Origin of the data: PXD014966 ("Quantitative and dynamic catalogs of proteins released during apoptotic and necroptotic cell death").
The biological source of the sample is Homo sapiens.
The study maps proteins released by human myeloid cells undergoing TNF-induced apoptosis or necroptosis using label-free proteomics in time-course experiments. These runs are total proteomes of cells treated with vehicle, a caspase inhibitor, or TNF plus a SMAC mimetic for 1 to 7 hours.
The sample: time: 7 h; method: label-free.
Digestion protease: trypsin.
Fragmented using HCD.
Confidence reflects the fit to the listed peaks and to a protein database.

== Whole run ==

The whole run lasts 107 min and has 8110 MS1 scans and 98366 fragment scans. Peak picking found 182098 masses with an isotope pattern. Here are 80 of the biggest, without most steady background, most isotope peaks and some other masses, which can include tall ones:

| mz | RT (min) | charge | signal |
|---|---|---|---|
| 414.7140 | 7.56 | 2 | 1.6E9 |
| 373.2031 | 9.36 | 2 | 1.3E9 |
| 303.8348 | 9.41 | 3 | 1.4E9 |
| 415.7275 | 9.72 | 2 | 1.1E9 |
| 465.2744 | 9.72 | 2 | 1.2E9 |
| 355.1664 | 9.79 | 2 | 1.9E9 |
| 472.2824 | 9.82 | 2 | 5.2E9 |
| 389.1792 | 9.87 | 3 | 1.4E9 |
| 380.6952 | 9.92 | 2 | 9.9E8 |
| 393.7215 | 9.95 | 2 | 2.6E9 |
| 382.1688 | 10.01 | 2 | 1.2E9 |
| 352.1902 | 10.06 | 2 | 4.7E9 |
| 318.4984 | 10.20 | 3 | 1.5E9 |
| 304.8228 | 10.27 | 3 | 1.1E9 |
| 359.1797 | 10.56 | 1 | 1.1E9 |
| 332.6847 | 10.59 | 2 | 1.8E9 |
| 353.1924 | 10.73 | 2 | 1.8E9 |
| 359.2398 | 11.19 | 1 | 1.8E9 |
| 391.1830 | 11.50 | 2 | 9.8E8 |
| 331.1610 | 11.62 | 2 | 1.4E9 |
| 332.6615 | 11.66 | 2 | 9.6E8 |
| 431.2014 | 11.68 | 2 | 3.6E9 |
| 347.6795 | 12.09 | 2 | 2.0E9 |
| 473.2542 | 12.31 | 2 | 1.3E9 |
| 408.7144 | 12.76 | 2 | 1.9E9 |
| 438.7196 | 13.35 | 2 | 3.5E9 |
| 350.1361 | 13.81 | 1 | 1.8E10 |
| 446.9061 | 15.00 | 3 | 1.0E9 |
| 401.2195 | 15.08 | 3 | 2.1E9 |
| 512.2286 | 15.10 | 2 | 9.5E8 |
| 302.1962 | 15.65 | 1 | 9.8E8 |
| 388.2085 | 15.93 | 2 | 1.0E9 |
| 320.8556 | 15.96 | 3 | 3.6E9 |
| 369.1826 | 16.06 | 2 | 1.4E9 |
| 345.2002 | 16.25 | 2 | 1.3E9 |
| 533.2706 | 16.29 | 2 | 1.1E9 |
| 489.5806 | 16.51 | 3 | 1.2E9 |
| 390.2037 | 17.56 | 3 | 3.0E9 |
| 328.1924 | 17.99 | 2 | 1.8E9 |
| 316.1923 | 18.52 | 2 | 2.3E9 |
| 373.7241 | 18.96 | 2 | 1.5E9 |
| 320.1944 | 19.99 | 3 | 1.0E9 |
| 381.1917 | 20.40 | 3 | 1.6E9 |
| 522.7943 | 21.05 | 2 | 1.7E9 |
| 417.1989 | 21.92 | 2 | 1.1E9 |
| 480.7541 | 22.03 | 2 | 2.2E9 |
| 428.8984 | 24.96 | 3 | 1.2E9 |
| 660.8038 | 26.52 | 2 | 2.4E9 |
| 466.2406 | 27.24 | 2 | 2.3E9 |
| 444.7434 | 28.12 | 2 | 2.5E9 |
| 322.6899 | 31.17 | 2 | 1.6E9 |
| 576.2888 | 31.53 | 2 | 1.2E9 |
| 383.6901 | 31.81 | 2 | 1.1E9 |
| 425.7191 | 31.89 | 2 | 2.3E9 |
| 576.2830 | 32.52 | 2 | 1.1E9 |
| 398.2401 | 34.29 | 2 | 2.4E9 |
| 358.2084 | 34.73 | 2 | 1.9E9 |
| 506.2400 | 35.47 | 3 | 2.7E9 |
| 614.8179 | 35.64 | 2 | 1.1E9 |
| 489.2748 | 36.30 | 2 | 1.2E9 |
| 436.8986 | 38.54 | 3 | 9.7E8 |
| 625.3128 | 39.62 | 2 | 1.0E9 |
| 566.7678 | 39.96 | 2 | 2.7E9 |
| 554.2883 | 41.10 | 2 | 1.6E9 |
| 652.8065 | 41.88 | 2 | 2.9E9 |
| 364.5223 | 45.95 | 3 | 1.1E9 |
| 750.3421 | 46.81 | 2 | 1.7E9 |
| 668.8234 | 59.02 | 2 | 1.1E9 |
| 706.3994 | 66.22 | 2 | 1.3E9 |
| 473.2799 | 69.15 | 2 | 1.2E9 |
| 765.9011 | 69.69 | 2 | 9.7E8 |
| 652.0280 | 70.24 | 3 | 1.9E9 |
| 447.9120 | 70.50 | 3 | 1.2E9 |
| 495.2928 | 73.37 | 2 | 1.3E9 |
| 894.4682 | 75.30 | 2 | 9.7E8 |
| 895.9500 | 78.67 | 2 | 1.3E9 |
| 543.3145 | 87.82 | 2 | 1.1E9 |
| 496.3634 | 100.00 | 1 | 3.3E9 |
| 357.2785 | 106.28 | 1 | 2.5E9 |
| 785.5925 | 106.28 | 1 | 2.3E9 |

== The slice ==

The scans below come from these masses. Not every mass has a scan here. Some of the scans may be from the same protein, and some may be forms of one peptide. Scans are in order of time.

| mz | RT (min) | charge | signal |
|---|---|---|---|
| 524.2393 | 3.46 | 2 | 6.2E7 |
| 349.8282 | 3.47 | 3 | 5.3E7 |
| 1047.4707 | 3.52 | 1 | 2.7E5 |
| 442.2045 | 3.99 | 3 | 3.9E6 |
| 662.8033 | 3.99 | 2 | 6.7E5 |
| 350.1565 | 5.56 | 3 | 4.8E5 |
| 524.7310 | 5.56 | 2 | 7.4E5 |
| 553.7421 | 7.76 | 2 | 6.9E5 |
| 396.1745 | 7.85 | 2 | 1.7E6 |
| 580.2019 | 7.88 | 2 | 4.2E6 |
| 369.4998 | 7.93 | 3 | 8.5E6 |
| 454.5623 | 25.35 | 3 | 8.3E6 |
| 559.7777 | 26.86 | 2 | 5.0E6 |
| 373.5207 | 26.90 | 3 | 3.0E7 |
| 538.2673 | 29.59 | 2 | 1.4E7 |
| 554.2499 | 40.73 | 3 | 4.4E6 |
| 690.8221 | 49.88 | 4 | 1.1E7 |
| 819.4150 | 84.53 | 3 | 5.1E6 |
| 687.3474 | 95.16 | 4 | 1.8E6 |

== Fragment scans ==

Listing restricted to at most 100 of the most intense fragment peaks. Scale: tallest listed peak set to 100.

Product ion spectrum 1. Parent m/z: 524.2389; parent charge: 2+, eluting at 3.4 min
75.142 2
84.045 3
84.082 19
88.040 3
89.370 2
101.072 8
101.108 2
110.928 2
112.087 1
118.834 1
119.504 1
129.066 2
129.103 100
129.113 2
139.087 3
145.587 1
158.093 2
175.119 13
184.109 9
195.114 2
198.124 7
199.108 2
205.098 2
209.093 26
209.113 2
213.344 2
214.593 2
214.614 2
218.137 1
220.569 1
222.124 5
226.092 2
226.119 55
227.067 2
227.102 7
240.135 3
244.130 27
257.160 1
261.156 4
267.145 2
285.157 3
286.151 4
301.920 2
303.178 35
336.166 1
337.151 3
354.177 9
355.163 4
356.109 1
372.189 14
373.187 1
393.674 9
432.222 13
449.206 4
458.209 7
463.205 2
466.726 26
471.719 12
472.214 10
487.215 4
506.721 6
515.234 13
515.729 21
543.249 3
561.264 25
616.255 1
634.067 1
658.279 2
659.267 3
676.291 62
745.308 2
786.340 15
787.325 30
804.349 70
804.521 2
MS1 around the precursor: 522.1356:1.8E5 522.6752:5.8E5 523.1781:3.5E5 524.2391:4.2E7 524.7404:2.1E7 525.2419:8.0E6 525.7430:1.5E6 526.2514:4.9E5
Best hit: DKQDEEQR, probability 99%
Assignments: 175.119 [y1] | 303.178 [y2] | 432.222 [y3] | 561.264 [y4] | 676.291 [y5] | 804.349 [y6] | 466.726 [y7++] | 244.130 [b2] | 372.189 [b3] | 487.215 [b4] | 616.255 [b5] | 745.308 [b6] | 158.093 [y1-NH3] | 286.151 [y2-NH3] | 543.249 [y4-H2O] | 658.279 [y5-H2O] | 659.267 [y5-NH3] | 786.340 [y6-H2O] | 787.325 [y6-NH3] | 393.674 [y6-H2O++] | 458.209 [y7-NH3++] | 226.119 [b2-H2O] | 227.102 [b2-NH3] | 354.177 [b3-H2O] | 355.163 [b3-NH3] | 88.040 [a1] | 515.234 [parent-H2O++] | 515.729 [parent-NH3++] | 257.160 [internal KQ] | 84.045 [immonium E-H2O] | 84.082 [immonium K-NH3] | 101.072 [immonium Q] | 101.108 [immonium K] | 112.087 [immonium R-NH3] | 129.113 [immonium R]

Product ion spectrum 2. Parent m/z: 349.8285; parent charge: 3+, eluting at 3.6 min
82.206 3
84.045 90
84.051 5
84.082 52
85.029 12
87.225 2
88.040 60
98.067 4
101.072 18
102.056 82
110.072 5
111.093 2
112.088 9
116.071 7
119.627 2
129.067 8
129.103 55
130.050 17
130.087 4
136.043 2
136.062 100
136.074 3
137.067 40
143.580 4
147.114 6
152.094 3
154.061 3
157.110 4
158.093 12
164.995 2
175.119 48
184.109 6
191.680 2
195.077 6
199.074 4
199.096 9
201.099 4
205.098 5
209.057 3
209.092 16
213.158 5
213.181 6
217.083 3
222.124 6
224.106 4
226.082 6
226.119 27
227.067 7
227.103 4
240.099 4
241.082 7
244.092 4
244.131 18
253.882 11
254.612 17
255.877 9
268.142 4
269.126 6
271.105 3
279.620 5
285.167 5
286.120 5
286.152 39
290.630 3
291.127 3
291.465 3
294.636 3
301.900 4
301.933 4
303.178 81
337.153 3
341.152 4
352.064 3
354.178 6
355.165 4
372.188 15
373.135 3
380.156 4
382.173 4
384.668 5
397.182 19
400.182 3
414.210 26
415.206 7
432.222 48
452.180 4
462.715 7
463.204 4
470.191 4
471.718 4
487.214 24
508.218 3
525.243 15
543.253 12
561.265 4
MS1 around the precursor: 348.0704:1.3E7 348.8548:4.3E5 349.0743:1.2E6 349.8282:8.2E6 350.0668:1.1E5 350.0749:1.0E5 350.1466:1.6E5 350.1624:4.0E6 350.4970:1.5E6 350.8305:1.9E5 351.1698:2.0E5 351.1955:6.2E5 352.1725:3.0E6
The same neutral mass as scan 1, in a different charge state and at about the same time. The peaks in common include scan 1's b2, b3, b4, y1, y2, y3 and y4.
Best hit: DKQDEEQR, probability 98%
Assignments: 175.119 [y1] | 303.178 [y2] | 152.094 [y2++] | 432.222 [y3] | 561.265 [y4] | 244.131 [b2] | 372.188 [b3] | 487.214 [b4] | 157.110 [y1-H2O] | 158.093 [y1-NH3] | 285.167 [y2-H2O] | 286.152 [y2-NH3] | 143.580 [y2-NH3++] | 414.210 [y3-H2O] | 543.253 [y4-H2O] | 226.119 [b2-H2O] | 227.103 [b2-NH3] | 354.178 [b3-H2O] | 355.165 [b3-NH3] | 470.191 [b4-NH3] | 88.040 [a1] | 373.135 [internal QDE] | 84.045 [immonium E-H2O] | 84.082 [immonium K-NH3] | 101.072 [immonium Q] | 102.056 [immonium E] | 112.088 [immonium R-NH3]

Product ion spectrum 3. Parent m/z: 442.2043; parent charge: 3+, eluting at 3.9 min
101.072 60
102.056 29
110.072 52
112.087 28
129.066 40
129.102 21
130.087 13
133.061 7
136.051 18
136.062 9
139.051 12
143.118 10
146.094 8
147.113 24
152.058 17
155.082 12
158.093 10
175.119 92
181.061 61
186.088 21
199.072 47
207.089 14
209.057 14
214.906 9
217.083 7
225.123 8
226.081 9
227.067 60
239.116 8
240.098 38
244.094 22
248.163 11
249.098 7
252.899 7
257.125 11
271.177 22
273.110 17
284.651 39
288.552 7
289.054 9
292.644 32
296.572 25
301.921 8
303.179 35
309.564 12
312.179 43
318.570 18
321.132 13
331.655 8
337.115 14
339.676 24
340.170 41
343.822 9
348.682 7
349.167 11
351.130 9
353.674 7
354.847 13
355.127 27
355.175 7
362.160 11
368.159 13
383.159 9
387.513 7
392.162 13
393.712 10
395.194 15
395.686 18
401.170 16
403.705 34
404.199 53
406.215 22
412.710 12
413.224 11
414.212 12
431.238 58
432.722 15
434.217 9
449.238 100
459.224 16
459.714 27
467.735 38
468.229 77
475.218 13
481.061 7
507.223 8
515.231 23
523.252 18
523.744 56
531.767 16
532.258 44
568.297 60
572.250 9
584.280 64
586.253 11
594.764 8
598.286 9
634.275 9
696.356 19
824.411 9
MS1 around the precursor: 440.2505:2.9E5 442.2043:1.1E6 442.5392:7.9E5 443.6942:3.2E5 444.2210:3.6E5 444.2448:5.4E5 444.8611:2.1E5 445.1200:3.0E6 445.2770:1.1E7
Best hit: EDQQQQHQQR, probability 99%
Assignments: 175.119 [y1] | 303.179 [y2] | 431.238 [y3] | 568.297 [y4] | 284.651 [y4++] | 696.356 [y5] | 348.682 [y5++] | 824.411 [y6] | 412.710 [y6++] | 598.286 [y9++] | 158.093 [y1-NH3] | 413.224 [y3-H2O] | 414.212 [y3-NH3] | 340.170 [y5-NH3++] | 404.199 [y6-NH3++] | 468.229 [y7-NH3++] | 532.258 [y8-NH3++] | 227.067 [b2-H2O] | 355.127 [b3-H2O] | 102.056 [a1] | 217.083 [a2] | 101.072 [immonium Q] | 110.072 [immonium H] | 112.087 [immonium R-NH3]

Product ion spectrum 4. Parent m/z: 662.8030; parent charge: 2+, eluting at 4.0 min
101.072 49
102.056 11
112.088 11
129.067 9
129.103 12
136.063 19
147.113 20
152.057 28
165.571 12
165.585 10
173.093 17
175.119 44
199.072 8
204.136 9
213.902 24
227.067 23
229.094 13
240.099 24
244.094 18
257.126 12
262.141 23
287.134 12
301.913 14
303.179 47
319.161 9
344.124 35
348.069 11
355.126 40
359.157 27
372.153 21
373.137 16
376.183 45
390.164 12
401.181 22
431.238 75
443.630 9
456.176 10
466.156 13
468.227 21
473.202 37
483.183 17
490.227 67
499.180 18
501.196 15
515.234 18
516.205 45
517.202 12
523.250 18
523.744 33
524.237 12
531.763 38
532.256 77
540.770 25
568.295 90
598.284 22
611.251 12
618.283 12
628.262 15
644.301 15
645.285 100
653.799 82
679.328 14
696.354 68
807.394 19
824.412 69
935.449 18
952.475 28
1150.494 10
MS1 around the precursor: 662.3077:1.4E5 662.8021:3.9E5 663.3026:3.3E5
The same neutral mass as scan 3, in a different charge state and at about the same time. The peaks in common include that scan's y1, y2, y3, y4, y5, y6 and y9++.
Best hit: EDQQQQHQQR, probability 99%
Assignments: 175.119 [y1] | 303.179 [y2] | 431.238 [y3] | 568.295 [y4] | 696.354 [y5] | 824.412 [y6] | 952.475 [y7] | 540.770 [y8++] | 598.284 [y9++] | 373.137 [b3] | 501.196 [b4] | 1150.494 [b9] | 679.328 [y5-NH3] | 807.394 [y6-NH3] | 935.449 [y7-NH3] | 468.227 [y7-NH3++] | 532.256 [y8-NH3++] | 227.067 [b2-H2O] | 355.126 [b3-H2O] | 483.183 [b4-H2O] | 102.056 [a1] | 473.202 [a4] | 653.799 [parent-H2O++] | 244.094 [internal DQ] | 257.126 [internal QQ] | 372.153 [internal DQQ] | 101.072 [immonium Q] | 112.088 [immonium R-NH3]

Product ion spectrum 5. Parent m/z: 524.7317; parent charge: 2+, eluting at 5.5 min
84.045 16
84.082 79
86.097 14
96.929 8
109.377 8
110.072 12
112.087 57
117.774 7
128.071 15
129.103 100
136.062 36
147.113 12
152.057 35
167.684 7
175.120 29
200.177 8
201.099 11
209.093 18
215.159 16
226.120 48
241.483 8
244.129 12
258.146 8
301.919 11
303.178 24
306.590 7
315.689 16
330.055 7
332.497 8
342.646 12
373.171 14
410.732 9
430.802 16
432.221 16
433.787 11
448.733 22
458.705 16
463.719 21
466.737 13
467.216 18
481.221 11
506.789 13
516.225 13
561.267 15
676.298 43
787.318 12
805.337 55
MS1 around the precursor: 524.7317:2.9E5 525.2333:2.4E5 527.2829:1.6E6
Relative to scan 2, the neutral mass is about 0.99 Da heavier. Recurring here: scan 2's b2, y1, y2, y3 and y4. Moved by the same mass: scan 2's b3 to 373.171.
Best hit: DKQ[+0.9840]DEEQR, probability 99%
Assignments: 175.120 [y1] | 303.178 [y2] | 432.221 [y3] | 561.267 [y4] | 676.298 [y5] | 805.337 [y6] | 467.216 [y7++] | 244.129 [b2] | 373.171 [b3] | 787.318 [y6-H2O] | 458.705 [y7-NH3++] | 226.120 [b2-H2O] | 516.225 [parent-NH3++] | 84.045 [immonium E-H2O] | 84.082 [immonium K-NH3] | 112.087 [immonium R-NH3]

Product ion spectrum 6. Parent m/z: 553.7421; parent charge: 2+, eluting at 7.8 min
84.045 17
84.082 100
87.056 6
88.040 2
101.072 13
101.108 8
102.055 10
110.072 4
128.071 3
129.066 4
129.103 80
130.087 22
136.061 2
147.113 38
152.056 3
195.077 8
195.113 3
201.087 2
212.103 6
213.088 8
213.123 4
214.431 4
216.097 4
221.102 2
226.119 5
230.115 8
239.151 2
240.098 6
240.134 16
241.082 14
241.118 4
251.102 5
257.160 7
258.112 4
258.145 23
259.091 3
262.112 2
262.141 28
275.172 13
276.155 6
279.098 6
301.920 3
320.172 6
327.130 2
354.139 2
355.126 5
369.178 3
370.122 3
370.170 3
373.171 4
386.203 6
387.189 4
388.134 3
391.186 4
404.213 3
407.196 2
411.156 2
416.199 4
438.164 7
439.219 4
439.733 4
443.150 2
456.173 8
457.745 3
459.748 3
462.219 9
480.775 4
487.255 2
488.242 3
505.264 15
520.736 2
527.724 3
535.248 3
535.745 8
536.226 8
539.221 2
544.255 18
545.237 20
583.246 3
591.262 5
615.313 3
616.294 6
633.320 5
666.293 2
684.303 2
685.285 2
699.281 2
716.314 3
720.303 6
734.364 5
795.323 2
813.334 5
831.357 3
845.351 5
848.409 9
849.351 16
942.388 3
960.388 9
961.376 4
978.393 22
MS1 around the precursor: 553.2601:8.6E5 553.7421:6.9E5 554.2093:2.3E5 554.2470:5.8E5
Best hit: KEEEEAEDK, probability 90%
Assignments: 147.113 [y1] | 262.141 [y2] | 391.186 [y3] | 462.219 [y4] | 591.262 [y5] | 720.303 [y6] | 849.351 [y7] | 978.393 [y8] | 258.145 [b2] | 387.189 [b3] | 716.314 [b6] | 845.351 [b7] | 960.388 [b8] | 129.103 [y1-H2O] | 130.087 [y1-NH3] | 373.171 [y3-H2O] | 961.376 [y8-NH3] | 240.134 [b2-H2O] | 241.118 [b2-NH3] | 369.178 [b3-H2O] | 699.281 [b6-NH3] | 101.108 [a1] | 545.237 [parent-NH3++] | 388.134 [internal EEE] | 84.045 [immonium E-H2O] | 84.082 [immonium K-NH3] | 88.040 [immonium D] | 102.055 [immonium E]
Likely co-fragmented peptide: QENTQTEQK (2+, m/z 553.26): 258.112 [b2] | 275.172 [y2] | 404.213 [y3] | 505.264 [y4] | 633.320 [y5] | 848.409 [y7]

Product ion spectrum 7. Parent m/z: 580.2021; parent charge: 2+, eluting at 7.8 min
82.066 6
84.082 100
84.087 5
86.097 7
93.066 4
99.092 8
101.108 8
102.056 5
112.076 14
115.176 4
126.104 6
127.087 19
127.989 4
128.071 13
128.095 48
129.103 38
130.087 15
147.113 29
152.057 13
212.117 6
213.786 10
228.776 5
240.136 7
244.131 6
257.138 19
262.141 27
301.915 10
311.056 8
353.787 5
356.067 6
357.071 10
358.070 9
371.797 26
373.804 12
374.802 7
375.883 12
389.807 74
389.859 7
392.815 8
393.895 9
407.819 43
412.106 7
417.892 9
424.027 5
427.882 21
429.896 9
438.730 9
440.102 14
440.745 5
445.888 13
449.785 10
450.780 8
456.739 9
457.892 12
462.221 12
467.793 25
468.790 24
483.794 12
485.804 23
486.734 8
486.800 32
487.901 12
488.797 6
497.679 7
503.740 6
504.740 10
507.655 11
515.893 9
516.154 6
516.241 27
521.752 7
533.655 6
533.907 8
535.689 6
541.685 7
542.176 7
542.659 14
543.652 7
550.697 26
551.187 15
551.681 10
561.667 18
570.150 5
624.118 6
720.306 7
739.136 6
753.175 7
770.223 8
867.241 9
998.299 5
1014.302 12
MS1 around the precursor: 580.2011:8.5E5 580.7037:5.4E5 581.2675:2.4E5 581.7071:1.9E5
Best hit: KEEEEAEDK + an iron(III) ion in place of three protons (+52.911 Da) (site open), probability 40%
Assignments: 147.113 [y1] | 262.141 [y2] | 462.221 [y4] | 720.306 [y6] | 516.154 [y8++] | 311.056 [b2] | 440.102 [b3] | 129.103 [y1-H2O] | 130.087 [y1-NH3] | 244.131 [y2-H2O] | 101.108 [a1] | 412.106 [a3] | 84.082 [immonium K-NH3] | 102.056 [immonium E]

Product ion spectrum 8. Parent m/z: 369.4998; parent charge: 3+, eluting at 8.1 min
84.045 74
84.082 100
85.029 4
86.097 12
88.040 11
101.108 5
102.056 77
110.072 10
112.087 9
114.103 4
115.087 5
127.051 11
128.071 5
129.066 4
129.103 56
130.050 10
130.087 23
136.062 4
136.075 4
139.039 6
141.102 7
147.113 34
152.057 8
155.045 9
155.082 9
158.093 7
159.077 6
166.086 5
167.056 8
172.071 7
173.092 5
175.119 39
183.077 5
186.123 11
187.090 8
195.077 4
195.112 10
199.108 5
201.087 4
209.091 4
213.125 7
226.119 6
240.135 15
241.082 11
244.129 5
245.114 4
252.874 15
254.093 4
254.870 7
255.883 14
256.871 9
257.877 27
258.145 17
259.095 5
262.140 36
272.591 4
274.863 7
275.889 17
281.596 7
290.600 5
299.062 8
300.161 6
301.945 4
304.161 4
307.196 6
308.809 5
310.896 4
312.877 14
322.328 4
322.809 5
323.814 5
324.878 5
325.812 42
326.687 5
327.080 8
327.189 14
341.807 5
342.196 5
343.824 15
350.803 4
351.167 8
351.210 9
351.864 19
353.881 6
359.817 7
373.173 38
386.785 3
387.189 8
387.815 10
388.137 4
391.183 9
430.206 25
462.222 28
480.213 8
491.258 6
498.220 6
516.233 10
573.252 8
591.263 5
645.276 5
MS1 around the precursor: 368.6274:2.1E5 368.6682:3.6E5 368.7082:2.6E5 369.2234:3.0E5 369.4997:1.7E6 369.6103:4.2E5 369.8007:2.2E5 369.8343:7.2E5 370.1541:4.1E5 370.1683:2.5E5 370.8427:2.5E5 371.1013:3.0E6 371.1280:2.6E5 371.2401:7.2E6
The same neutral mass as scan 6, at another charge and at about the same time. Shared peaks include that scan's b2, b3, y1, y2, y3, y4 and y5.
Best hit: KEEEEAEDK, probability 99%
Assignments: 147.113 [y1] | 262.140 [y2] | 391.183 [y3] | 462.222 [y4] | 591.263 [y5] | 258.145 [b2] | 387.189 [b3] | 516.233 [b4] | 645.276 [b5] | 129.103 [y1-H2O] | 130.087 [y1-NH3] | 244.129 [y2-H2O] | 245.114 [y2-NH3] | 373.173 [y3-H2O] | 187.090 [y3-H2O++] | 573.252 [y5-H2O] | 240.135 [b2-H2O] | 498.220 [b4-H2O] | 101.108 [a1] | 388.137 [internal EEE] | 84.045 [immonium E-H2O] | 84.082 [immonium K-NH3] | 88.040 [immonium D] | 102.056 [immonium E]

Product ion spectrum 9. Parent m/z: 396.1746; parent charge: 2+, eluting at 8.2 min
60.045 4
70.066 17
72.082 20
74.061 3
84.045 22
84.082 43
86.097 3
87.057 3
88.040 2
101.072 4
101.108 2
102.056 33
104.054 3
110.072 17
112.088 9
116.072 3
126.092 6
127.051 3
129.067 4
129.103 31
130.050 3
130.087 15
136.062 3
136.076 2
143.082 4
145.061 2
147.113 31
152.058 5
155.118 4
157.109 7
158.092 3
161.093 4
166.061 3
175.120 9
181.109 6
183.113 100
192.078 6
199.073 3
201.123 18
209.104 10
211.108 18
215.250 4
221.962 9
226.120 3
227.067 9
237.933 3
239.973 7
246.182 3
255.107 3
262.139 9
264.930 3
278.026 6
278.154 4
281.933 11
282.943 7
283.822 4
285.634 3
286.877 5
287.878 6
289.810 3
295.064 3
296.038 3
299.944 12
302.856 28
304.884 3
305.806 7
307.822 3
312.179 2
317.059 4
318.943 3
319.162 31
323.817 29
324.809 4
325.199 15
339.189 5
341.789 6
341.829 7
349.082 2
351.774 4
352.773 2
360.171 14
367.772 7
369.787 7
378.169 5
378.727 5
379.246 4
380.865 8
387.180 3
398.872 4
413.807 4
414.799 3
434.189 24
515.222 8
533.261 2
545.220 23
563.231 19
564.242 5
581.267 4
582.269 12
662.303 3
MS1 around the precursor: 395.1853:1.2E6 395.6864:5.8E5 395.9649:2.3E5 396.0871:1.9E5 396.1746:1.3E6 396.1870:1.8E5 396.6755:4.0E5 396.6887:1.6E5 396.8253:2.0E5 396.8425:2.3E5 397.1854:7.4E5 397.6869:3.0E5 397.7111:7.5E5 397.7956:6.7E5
Best hit: EVEDGDK, probability 95%
Assignments: 147.113 [y1] | 262.139 [y2] | 319.162 [y3] | 434.189 [y4] | 563.231 [y5] | 662.303 [y6] | 129.103 [y1-H2O] | 130.087 [y1-NH3] | 545.220 [y5-H2O] | 211.108 [b2-H2O] | 102.056 [a1] | 201.123 [a2] | 72.082 [immonium V] | 84.045 [immonium E-H2O] | 84.082 [immonium K-NH3] | 88.040 [immonium D] | 101.108 [immonium K]

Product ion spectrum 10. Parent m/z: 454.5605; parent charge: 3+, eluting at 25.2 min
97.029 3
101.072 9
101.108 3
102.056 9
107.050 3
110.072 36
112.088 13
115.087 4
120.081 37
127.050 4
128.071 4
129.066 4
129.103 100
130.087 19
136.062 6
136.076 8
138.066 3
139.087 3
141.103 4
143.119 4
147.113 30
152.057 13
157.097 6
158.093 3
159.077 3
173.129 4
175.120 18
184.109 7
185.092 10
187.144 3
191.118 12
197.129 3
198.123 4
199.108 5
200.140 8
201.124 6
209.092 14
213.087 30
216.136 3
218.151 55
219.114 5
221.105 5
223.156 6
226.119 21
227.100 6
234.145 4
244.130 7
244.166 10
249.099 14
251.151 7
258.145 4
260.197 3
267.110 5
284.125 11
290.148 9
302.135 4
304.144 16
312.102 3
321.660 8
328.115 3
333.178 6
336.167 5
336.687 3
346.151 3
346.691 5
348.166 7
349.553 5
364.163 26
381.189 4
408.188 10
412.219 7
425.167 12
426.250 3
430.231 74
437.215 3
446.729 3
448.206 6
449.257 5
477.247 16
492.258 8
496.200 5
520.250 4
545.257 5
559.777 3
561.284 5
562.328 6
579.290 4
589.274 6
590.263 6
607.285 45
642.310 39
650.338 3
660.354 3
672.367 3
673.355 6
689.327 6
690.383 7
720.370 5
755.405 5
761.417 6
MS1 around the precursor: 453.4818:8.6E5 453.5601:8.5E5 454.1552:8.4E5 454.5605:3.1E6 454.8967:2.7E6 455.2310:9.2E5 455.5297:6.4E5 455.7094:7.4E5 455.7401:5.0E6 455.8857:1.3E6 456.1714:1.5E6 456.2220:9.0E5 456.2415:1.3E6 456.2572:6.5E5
Best hit: DKPEHIPDPDAK, probability 99%
Assignments: 147.113 [y1] | 218.151 [y2] | 333.178 [y3] | 430.231 [y4] | 545.257 [y5] | 642.310 [y6] | 321.660 [y6++] | 446.729 [y8++] | 559.777 [y10++] | 244.130 [b2] | 607.285 [b5] | 304.144 [b5++] | 720.370 [b6] | 129.103 [y1-H2O] | 130.087 [y1-NH3] | 200.140 [y2-H2O] | 201.124 [y2-NH3] | 412.219 [y4-H2O] | 226.119 [b2-H2O] | 227.100 [b2-NH3] | 589.274 [b5-H2O] | 590.263 [b5-NH3] | 216.136 [a2] | 579.290 [a5] | 284.125 [internal PDA] | 328.115 [internal DPD] | 346.151 [internal PEH-H2O] | 364.163 [internal PEH] | 425.167 [internal PDPD] | 477.247 [internal PEHI] | 492.258 [internal KPEH] | 689.327 [internal PEHIPD] | 101.108 [immonium K] | 102.056 [immonium E] | 110.072 [immonium H]

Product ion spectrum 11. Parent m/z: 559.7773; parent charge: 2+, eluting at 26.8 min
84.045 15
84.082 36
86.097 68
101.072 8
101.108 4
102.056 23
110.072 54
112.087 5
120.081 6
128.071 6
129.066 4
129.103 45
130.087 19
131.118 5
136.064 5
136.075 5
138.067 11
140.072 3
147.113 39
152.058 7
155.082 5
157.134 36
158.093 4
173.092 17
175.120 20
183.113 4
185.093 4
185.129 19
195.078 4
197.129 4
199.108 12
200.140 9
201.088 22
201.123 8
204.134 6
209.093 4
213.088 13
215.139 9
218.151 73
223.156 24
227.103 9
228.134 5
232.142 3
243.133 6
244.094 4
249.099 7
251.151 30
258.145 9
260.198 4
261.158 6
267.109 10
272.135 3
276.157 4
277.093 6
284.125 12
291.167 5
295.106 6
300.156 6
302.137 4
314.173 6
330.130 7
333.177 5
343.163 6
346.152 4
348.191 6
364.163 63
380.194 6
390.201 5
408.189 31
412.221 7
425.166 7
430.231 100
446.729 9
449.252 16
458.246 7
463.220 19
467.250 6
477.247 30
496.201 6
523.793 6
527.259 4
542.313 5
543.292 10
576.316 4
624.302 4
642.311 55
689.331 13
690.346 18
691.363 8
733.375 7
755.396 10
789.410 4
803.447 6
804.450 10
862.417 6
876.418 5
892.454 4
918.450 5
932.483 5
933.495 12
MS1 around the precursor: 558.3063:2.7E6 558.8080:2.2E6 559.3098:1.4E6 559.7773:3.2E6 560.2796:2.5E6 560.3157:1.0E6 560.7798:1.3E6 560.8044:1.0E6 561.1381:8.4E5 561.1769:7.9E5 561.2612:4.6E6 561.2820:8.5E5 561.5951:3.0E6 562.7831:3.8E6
Against scan 10, this peptide measures about 243.12 Da lighter. The peaks in common include that scan's y1, y2, y3, y4, y6 and y8++. Shifted by that mass: that scan's b5 to 364.163 (b3 here), b6 to 477.247 (b4 here).
Best hit: PEHIPDPDAK, probability 99%
Assignments: 147.113 [y1] | 218.151 [y2] | 333.177 [y3] | 430.231 [y4] | 642.311 [y6] | 755.396 [y7] | 892.454 [y8] | 446.729 [y8++] | 227.103 [b2] | 364.163 [b3] | 477.247 [b4] | 689.331 [b6] | 129.103 [y1-H2O] | 130.087 [y1-NH3] | 200.140 [y2-H2O] | 201.123 [y2-NH3] | 412.221 [y4-H2O] | 624.302 [y6-H2O] | 209.093 [b2-H2O] | 346.152 [b3-H2O] | 199.108 [a2] | 449.252 [a4] | 185.093 [internal PD-CO] | 213.088 [internal PD] | 223.156 [internal HI-CO] | 249.099 [internal EH-H2O] | 251.151 [internal HI] | 267.109 [internal EH] | 284.125 [internal PDA] | 380.194 [internal EHI] | 425.166 [internal PDPD] | 84.045 [immonium E-H2O] | 84.082 [immonium K-NH3] | 86.097 [immonium L/I] | 101.108 [immonium K] | 102.056 [immonium E] | 110.072 [immonium H]

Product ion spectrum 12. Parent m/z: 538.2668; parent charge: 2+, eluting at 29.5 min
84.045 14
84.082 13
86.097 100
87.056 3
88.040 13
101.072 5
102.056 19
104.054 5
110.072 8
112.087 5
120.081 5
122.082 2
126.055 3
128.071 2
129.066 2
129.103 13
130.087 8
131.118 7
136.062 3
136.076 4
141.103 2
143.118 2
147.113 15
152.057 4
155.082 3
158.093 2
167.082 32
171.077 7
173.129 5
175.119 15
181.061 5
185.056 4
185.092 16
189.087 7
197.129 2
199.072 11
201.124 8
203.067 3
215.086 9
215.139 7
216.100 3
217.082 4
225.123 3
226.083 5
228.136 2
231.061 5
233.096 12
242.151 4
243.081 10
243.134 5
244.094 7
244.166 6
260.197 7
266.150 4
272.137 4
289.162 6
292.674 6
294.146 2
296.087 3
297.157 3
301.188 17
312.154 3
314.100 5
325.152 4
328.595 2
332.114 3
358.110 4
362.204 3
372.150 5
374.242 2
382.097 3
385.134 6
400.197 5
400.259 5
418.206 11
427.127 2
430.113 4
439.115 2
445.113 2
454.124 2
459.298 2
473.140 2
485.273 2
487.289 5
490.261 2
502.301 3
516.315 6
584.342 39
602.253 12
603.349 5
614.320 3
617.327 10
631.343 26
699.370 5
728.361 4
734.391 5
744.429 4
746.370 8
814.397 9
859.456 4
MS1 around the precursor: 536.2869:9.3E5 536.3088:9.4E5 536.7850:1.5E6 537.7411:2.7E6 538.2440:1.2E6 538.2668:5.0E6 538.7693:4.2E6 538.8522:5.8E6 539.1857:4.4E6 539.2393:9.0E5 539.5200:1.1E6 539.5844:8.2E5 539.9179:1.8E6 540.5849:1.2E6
Best hit: ESLEDQNLK, probability 99%
Assignments: 147.113 [y1] | 260.197 [y2] | 374.242 [y3] | 502.301 [y4] | 617.327 [y5] | 746.370 [y6] | 859.456 [y7] | 217.082 [b2] | 129.103 [y1-H2O] | 130.087 [y1-NH3] | 485.273 [y4-NH3] | 728.361 [y6-H2O] | 199.072 [b2-H2O] | 312.154 [b3-H2O] | 102.056 [a1] | 189.087 [a2] | 84.045 [immonium E-H2O] | 84.082 [immonium K-NH3] | 86.097 [immonium L/I] | 87.056 [immonium N] | 88.040 [immonium D] | 101.072 [immonium Q]
Likely co-fragmented peptide: EMDDPSVGPK (2+, m/z 537.74): 244.166 [y2] | 301.188 [y3] | 400.259 [y4] | 487.289 [y5] | 584.342 [y6] | 699.370 [y7] | 814.397 [y8]

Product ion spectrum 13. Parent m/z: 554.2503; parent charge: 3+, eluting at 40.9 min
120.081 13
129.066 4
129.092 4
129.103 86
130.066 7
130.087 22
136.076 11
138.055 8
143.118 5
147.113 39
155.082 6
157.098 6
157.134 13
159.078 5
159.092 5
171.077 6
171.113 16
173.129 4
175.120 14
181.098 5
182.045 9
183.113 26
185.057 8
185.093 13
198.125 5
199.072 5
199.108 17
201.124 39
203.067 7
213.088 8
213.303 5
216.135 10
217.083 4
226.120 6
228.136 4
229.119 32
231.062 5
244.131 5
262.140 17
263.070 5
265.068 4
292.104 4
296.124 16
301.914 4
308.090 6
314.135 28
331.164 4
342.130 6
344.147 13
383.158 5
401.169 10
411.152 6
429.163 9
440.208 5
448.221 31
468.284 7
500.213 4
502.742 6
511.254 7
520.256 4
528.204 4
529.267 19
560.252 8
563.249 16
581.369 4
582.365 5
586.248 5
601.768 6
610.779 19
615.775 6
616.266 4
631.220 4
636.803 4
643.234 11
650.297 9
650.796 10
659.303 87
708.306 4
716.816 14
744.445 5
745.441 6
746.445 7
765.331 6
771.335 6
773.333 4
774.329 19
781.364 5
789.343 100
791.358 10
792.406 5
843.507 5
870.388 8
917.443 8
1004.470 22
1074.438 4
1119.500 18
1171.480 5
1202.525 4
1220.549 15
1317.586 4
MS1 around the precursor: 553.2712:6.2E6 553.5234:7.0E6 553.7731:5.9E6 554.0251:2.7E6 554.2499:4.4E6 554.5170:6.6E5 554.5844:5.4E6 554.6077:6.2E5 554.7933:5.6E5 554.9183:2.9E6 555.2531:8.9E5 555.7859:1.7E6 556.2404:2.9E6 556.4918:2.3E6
Best hit: IDDPTDSKPEDWDK, probability 99%
Assignments: 147.113 [y1] | 262.140 [y2] | 448.221 [y3] | 563.249 [y4] | 789.343 [y6] | 917.443 [y7] | 1004.470 [y8] | 502.742 [y8++] | 1119.500 [y9] | 560.252 [y9++] | 1220.549 [y10] | 610.779 [y10++] | 1317.586 [y11] | 659.303 [y11++] | 716.816 [y12++] | 774.329 [y13++] | 229.119 [b2] | 344.147 [b3] | 129.103 [y1-H2O] | 130.087 [y1-NH3] | 244.131 [y2-H2O] | 771.335 [y6-H2O] | 1202.525 [y10-H2O] | 601.768 [y10-H2O++] | 650.297 [y11-H2O++] | 650.796 [y11-NH3++] | 708.306 [y12-NH3++] | 765.331 [y13-H2O++] | 201.124 [a2] | 171.113 [internal PT-CO] | 181.098 [internal PT-H2O] | 185.057 [internal DS-H2O] | 185.093 [internal DP-CO] | 198.125 [internal SK-H2O] | 199.072 [internal TD-H2O] | 199.108 [internal PT] | 203.067 [internal DS] | 213.088 [internal DP] | 216.135 [internal SK] | 217.083 [internal TD] | 231.062 [internal DD] | 296.124 [internal DPT-H2O] | 314.135 [internal DPT] | 331.164 [internal DSK] | 342.130 [internal PED] | 401.169 [internal PTDS] | 429.163 [internal DDPT] | 529.267 [internal PTDSK] | 643.234 [internal PEDWD] | 159.092 [immonium W]

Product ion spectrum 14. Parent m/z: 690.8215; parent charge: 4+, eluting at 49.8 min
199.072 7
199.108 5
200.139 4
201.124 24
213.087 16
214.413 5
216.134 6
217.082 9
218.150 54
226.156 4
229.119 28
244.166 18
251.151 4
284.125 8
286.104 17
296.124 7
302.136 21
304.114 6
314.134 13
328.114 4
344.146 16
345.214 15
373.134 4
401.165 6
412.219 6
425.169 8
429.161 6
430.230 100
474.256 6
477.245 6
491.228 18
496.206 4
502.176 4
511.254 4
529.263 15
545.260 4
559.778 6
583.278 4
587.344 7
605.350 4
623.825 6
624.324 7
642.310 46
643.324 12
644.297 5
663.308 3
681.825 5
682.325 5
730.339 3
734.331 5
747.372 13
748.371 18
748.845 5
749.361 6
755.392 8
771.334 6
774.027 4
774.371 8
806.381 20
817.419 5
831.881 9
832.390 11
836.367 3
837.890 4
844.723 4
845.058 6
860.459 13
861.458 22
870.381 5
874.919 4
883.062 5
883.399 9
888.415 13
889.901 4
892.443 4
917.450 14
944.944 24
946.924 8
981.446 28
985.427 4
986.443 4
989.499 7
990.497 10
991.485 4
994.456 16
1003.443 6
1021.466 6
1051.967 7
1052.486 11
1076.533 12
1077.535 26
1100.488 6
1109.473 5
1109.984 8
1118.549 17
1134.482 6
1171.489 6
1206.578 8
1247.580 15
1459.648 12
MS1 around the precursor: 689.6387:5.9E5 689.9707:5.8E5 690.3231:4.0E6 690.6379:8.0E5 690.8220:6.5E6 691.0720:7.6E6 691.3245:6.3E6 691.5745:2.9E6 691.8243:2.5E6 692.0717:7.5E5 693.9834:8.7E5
Relative to scan 10, the neutral mass is about 1398.60 Da heavier. Shared peaks include scan 10's y2, y4, y5, y6 and y10++. Shifted by that mass, divided by the ion's charge: that scan's b5++ to 1003.443 (b17++ here).
Best hit: IDDPTDSKPEDWDKPEHIPDPDAK, probability 99%
Assignments: 218.150 [y2] | 430.230 [y4] | 545.260 [y5] | 642.310 [y6] | 755.392 [y7] | 892.443 [y8] | 511.254 [y9++] | 1118.549 [y10] | 559.778 [y10++] | 623.825 [y11++] | 774.371 [y13++] | 831.881 [y14++] | 944.944 [y16++] | 774.027 [y20+++] | 806.381 [y21+++] | 844.723 [y22+++] | 883.062 [y23+++] | 229.119 [b2] | 344.146 [b3] | 870.381 [b15++] | 1003.443 [b17++] | 200.139 [y2-H2O] | 412.219 [y4-H2O] | 201.124 [a2] | 199.072 [internal TD-H2O] | 199.108 [internal PT] | 213.087 [internal DP] | 216.134 [internal SK] | 217.082 [internal TD] | 226.156 [internal KP] | 251.151 [internal HI] | 284.125 [internal PDA] | 286.104 [internal TDS-H2O] | 296.124 [internal DPT-H2O] | 304.114 [internal TDS] | 314.134 [internal DPT] | 328.114 [internal DDP] | 401.165 [internal PTDS] | 425.169 [internal PDPD] | 429.161 [internal DDPT] | 477.245 [internal PEHI] | 496.206 [internal PDPDA] | 529.263 [internal PTDSK] | 771.334 [internal PEDWDK] | 624.324 [y11++ isotope] | 832.390 [y14++ isotope] | 845.058 [y22+++ isotope] | 883.399 [y23+++ isotope]

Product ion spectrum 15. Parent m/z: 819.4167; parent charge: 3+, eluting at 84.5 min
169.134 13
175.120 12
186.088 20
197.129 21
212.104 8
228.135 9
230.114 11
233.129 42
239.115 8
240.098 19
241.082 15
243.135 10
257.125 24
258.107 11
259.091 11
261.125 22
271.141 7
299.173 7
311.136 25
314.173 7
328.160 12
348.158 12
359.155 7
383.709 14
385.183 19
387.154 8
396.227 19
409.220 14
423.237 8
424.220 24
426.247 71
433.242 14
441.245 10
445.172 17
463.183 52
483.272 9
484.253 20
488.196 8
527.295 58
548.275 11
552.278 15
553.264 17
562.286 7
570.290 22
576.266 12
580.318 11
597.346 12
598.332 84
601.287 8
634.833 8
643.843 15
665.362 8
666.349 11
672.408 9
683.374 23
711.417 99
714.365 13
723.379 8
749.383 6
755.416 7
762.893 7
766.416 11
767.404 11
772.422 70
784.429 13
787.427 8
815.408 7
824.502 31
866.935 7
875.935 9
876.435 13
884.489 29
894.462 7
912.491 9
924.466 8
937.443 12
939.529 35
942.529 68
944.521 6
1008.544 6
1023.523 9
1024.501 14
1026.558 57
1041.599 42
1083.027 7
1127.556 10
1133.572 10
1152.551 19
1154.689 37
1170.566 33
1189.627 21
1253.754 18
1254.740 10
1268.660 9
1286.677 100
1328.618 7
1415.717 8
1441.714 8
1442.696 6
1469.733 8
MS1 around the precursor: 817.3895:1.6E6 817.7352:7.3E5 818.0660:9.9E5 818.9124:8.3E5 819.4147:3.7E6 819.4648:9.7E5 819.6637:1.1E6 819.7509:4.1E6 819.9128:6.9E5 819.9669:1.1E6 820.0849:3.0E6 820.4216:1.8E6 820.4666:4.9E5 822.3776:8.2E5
Best hit: QQAIELTQEEPYSDIIATPGPR, probability 99%
Assignments: 175.120 [y1] | 426.247 [y4] | 527.295 [y5] | 598.332 [y6] | 711.417 [y7] | 824.502 [y8] | 939.529 [y9] | 1026.558 [y10] | 1189.627 [y11] | 1286.677 [y12] | 643.843 [y12++] | 1415.717 [y13] | 257.125 [b2] | 328.160 [b3] | 441.245 [b4] | 570.290 [b5] | 683.374 [b6] | 784.429 [b7] | 1170.566 [b10] | 409.220 [y4-NH3] | 580.318 [y6-H2O] | 1008.544 [y10-H2O] | 1268.660 [y12-H2O] | 634.833 [y12-H2O++] | 239.115 [b2-H2O] | 240.098 [b2-NH3] | 311.136 [b3-NH3] | 423.237 [b4-H2O] | 424.220 [b4-NH3] | 552.278 [b5-H2O] | 553.264 [b5-NH3] | 665.362 [b6-H2O] | 666.349 [b6-NH3] | 766.416 [b7-H2O] | 894.462 [b8-H2O] | 1023.523 [b9-H2O] | 1024.501 [b9-NH3] | 1152.551 [b10-H2O] | 212.104 [internal TQ-H2O] | 230.114 [internal TQ] | 233.129 [internal PY-CO] | 241.082 [internal EE-H2O] | 243.135 [internal IE] | 258.107 [internal QE] | 259.091 [internal EE] | 261.125 [internal PY] | 314.173 [internal AIE] | 348.158 [internal PYS] | 359.155 [internal TQE] | 387.154 [internal QEE] | 463.183 [internal PYSD] | 576.266 [internal PYSDI]

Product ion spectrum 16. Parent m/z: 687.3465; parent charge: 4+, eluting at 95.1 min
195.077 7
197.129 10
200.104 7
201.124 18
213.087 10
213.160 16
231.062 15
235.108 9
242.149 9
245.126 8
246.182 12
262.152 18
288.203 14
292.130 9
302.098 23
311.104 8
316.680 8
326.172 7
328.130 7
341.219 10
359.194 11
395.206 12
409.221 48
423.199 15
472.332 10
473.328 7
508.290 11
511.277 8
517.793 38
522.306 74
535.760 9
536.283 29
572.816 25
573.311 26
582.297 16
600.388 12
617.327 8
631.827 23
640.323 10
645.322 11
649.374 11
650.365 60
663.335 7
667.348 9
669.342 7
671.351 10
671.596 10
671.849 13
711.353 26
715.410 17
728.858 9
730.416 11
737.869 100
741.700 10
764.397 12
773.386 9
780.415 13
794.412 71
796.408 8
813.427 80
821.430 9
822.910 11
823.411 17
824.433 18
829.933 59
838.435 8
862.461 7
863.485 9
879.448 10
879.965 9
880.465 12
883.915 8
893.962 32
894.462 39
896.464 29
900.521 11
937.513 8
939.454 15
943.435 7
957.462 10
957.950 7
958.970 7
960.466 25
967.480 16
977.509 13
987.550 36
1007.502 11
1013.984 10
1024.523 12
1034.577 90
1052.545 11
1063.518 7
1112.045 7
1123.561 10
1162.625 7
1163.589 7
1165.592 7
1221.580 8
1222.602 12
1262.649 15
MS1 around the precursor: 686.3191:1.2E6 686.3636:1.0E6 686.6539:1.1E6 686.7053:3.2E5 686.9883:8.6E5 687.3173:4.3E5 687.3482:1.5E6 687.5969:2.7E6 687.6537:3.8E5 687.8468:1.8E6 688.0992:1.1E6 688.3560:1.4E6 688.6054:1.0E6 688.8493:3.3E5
Best hit: GLDHLLDENRVPDLAQM[+15.9949]YQLFSR, probability 99%
Assignments: 262.152 [y2] | 409.221 [y3] | 522.306 [y4] | 650.365 [y5] | 813.427 [y6] | 960.466 [y7] | 423.199 [b4] | 536.283 [b5] | 649.374 [b6] | 764.397 [b7] | 1163.589 [b10] | 582.297 [b10++] | 1262.649 [b11] | 631.827 [b11++] | 737.869 [b13++] | 794.412 [b14++] | 829.933 [b15++] | 893.962 [b16++] | 967.480 [b17++] | 645.322 [b17+++] | 245.126 [y2-NH3] | 316.680 [y5-H2O++] | 796.408 [y6-NH3] | 896.464 [y7-CH4SO] | 943.435 [y7-NH3] | 1024.523 [y8-CH4SO] | 535.760 [y8-H2O++] | 1222.602 [y20-NH3++] | 671.351 [b12-H2O++] | 671.849 [b12-NH3++] | 958.970 [b17-NH3++] | 395.206 [a4] | 508.290 [a5] | 197.129 [internal VP] | 200.104 [internal AQ] | 213.087 [internal PD] | 235.108 [internal FS] | 242.149 [internal QL] | 292.130 [internal YQ] | 326.172 [internal PDL] | 894.462 [b16++ isotope]

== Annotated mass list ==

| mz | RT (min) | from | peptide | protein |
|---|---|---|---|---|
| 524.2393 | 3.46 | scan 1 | DKQDEEQR | CALR |
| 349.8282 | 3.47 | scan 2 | DKQDEEQR | CALR |
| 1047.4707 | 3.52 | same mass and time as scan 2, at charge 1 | DKQDEEQR | CALR |
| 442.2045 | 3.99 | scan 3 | EDQQQQHQQR | RAD21 |
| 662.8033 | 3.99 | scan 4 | EDQQQQHQQR | RAD21 |
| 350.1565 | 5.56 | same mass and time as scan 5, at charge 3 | DKQ[+0.9840]DEEQR | CALR |
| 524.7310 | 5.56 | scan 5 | DKQ[+0.9840]DEEQR | CALR |
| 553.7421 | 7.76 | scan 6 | KEEEEAEDK | CALR |
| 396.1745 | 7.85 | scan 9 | EVEDGDK | CUL4A |
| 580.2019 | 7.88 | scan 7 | KEEEEAEDK + an iron(III) ion in place of three protons (+52.911 Da) (site open) (only a guess) | CALR, if the peptide is right |
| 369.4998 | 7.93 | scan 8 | KEEEEAEDK | CALR |
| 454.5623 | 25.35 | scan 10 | DKPEHIPDPDAK | CALR |
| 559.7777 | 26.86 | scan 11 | PEHIPDPDAK | CALR |
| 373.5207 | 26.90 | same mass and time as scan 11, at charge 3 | PEHIPDPDAK | CALR |
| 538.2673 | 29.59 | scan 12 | ESLEDQNLK | FBXO30 |
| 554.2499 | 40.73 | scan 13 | IDDPTDSKPEDWDK | CALR |
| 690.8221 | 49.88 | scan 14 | IDDPTDSKPEDWDKPEHIPDPDAK | CALR |
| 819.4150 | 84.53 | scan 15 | QQAIELTQEEPYSDIIATPGPR | RAD21 |
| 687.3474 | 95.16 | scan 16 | GLDHLLDENRVPDLAQM[+15.9949]YQLFSR | CUL4A |

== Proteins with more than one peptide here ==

- Scans 1, 2, 5, 6, 8, 10, 11, 13 and 14: 6 peptides of Calreticulin (CALR, P27797). These scans cover residues 225-248, 359-366 and 377-385 of its 417 residues. Scan 7 may belong here too.
- Scans 3, 4 and 15: 2 peptides of Double-strand-break repair protein rad21 homolog (RAD21, O60216). These scans cover residues 428-437 and 606-627 of its 631 residues.
- Scans 9 and 16: 2 peptides of Cullin-4A (CUL4A, Q13619). These scans cover residues 306-328 and 647-653 of its 759 residues.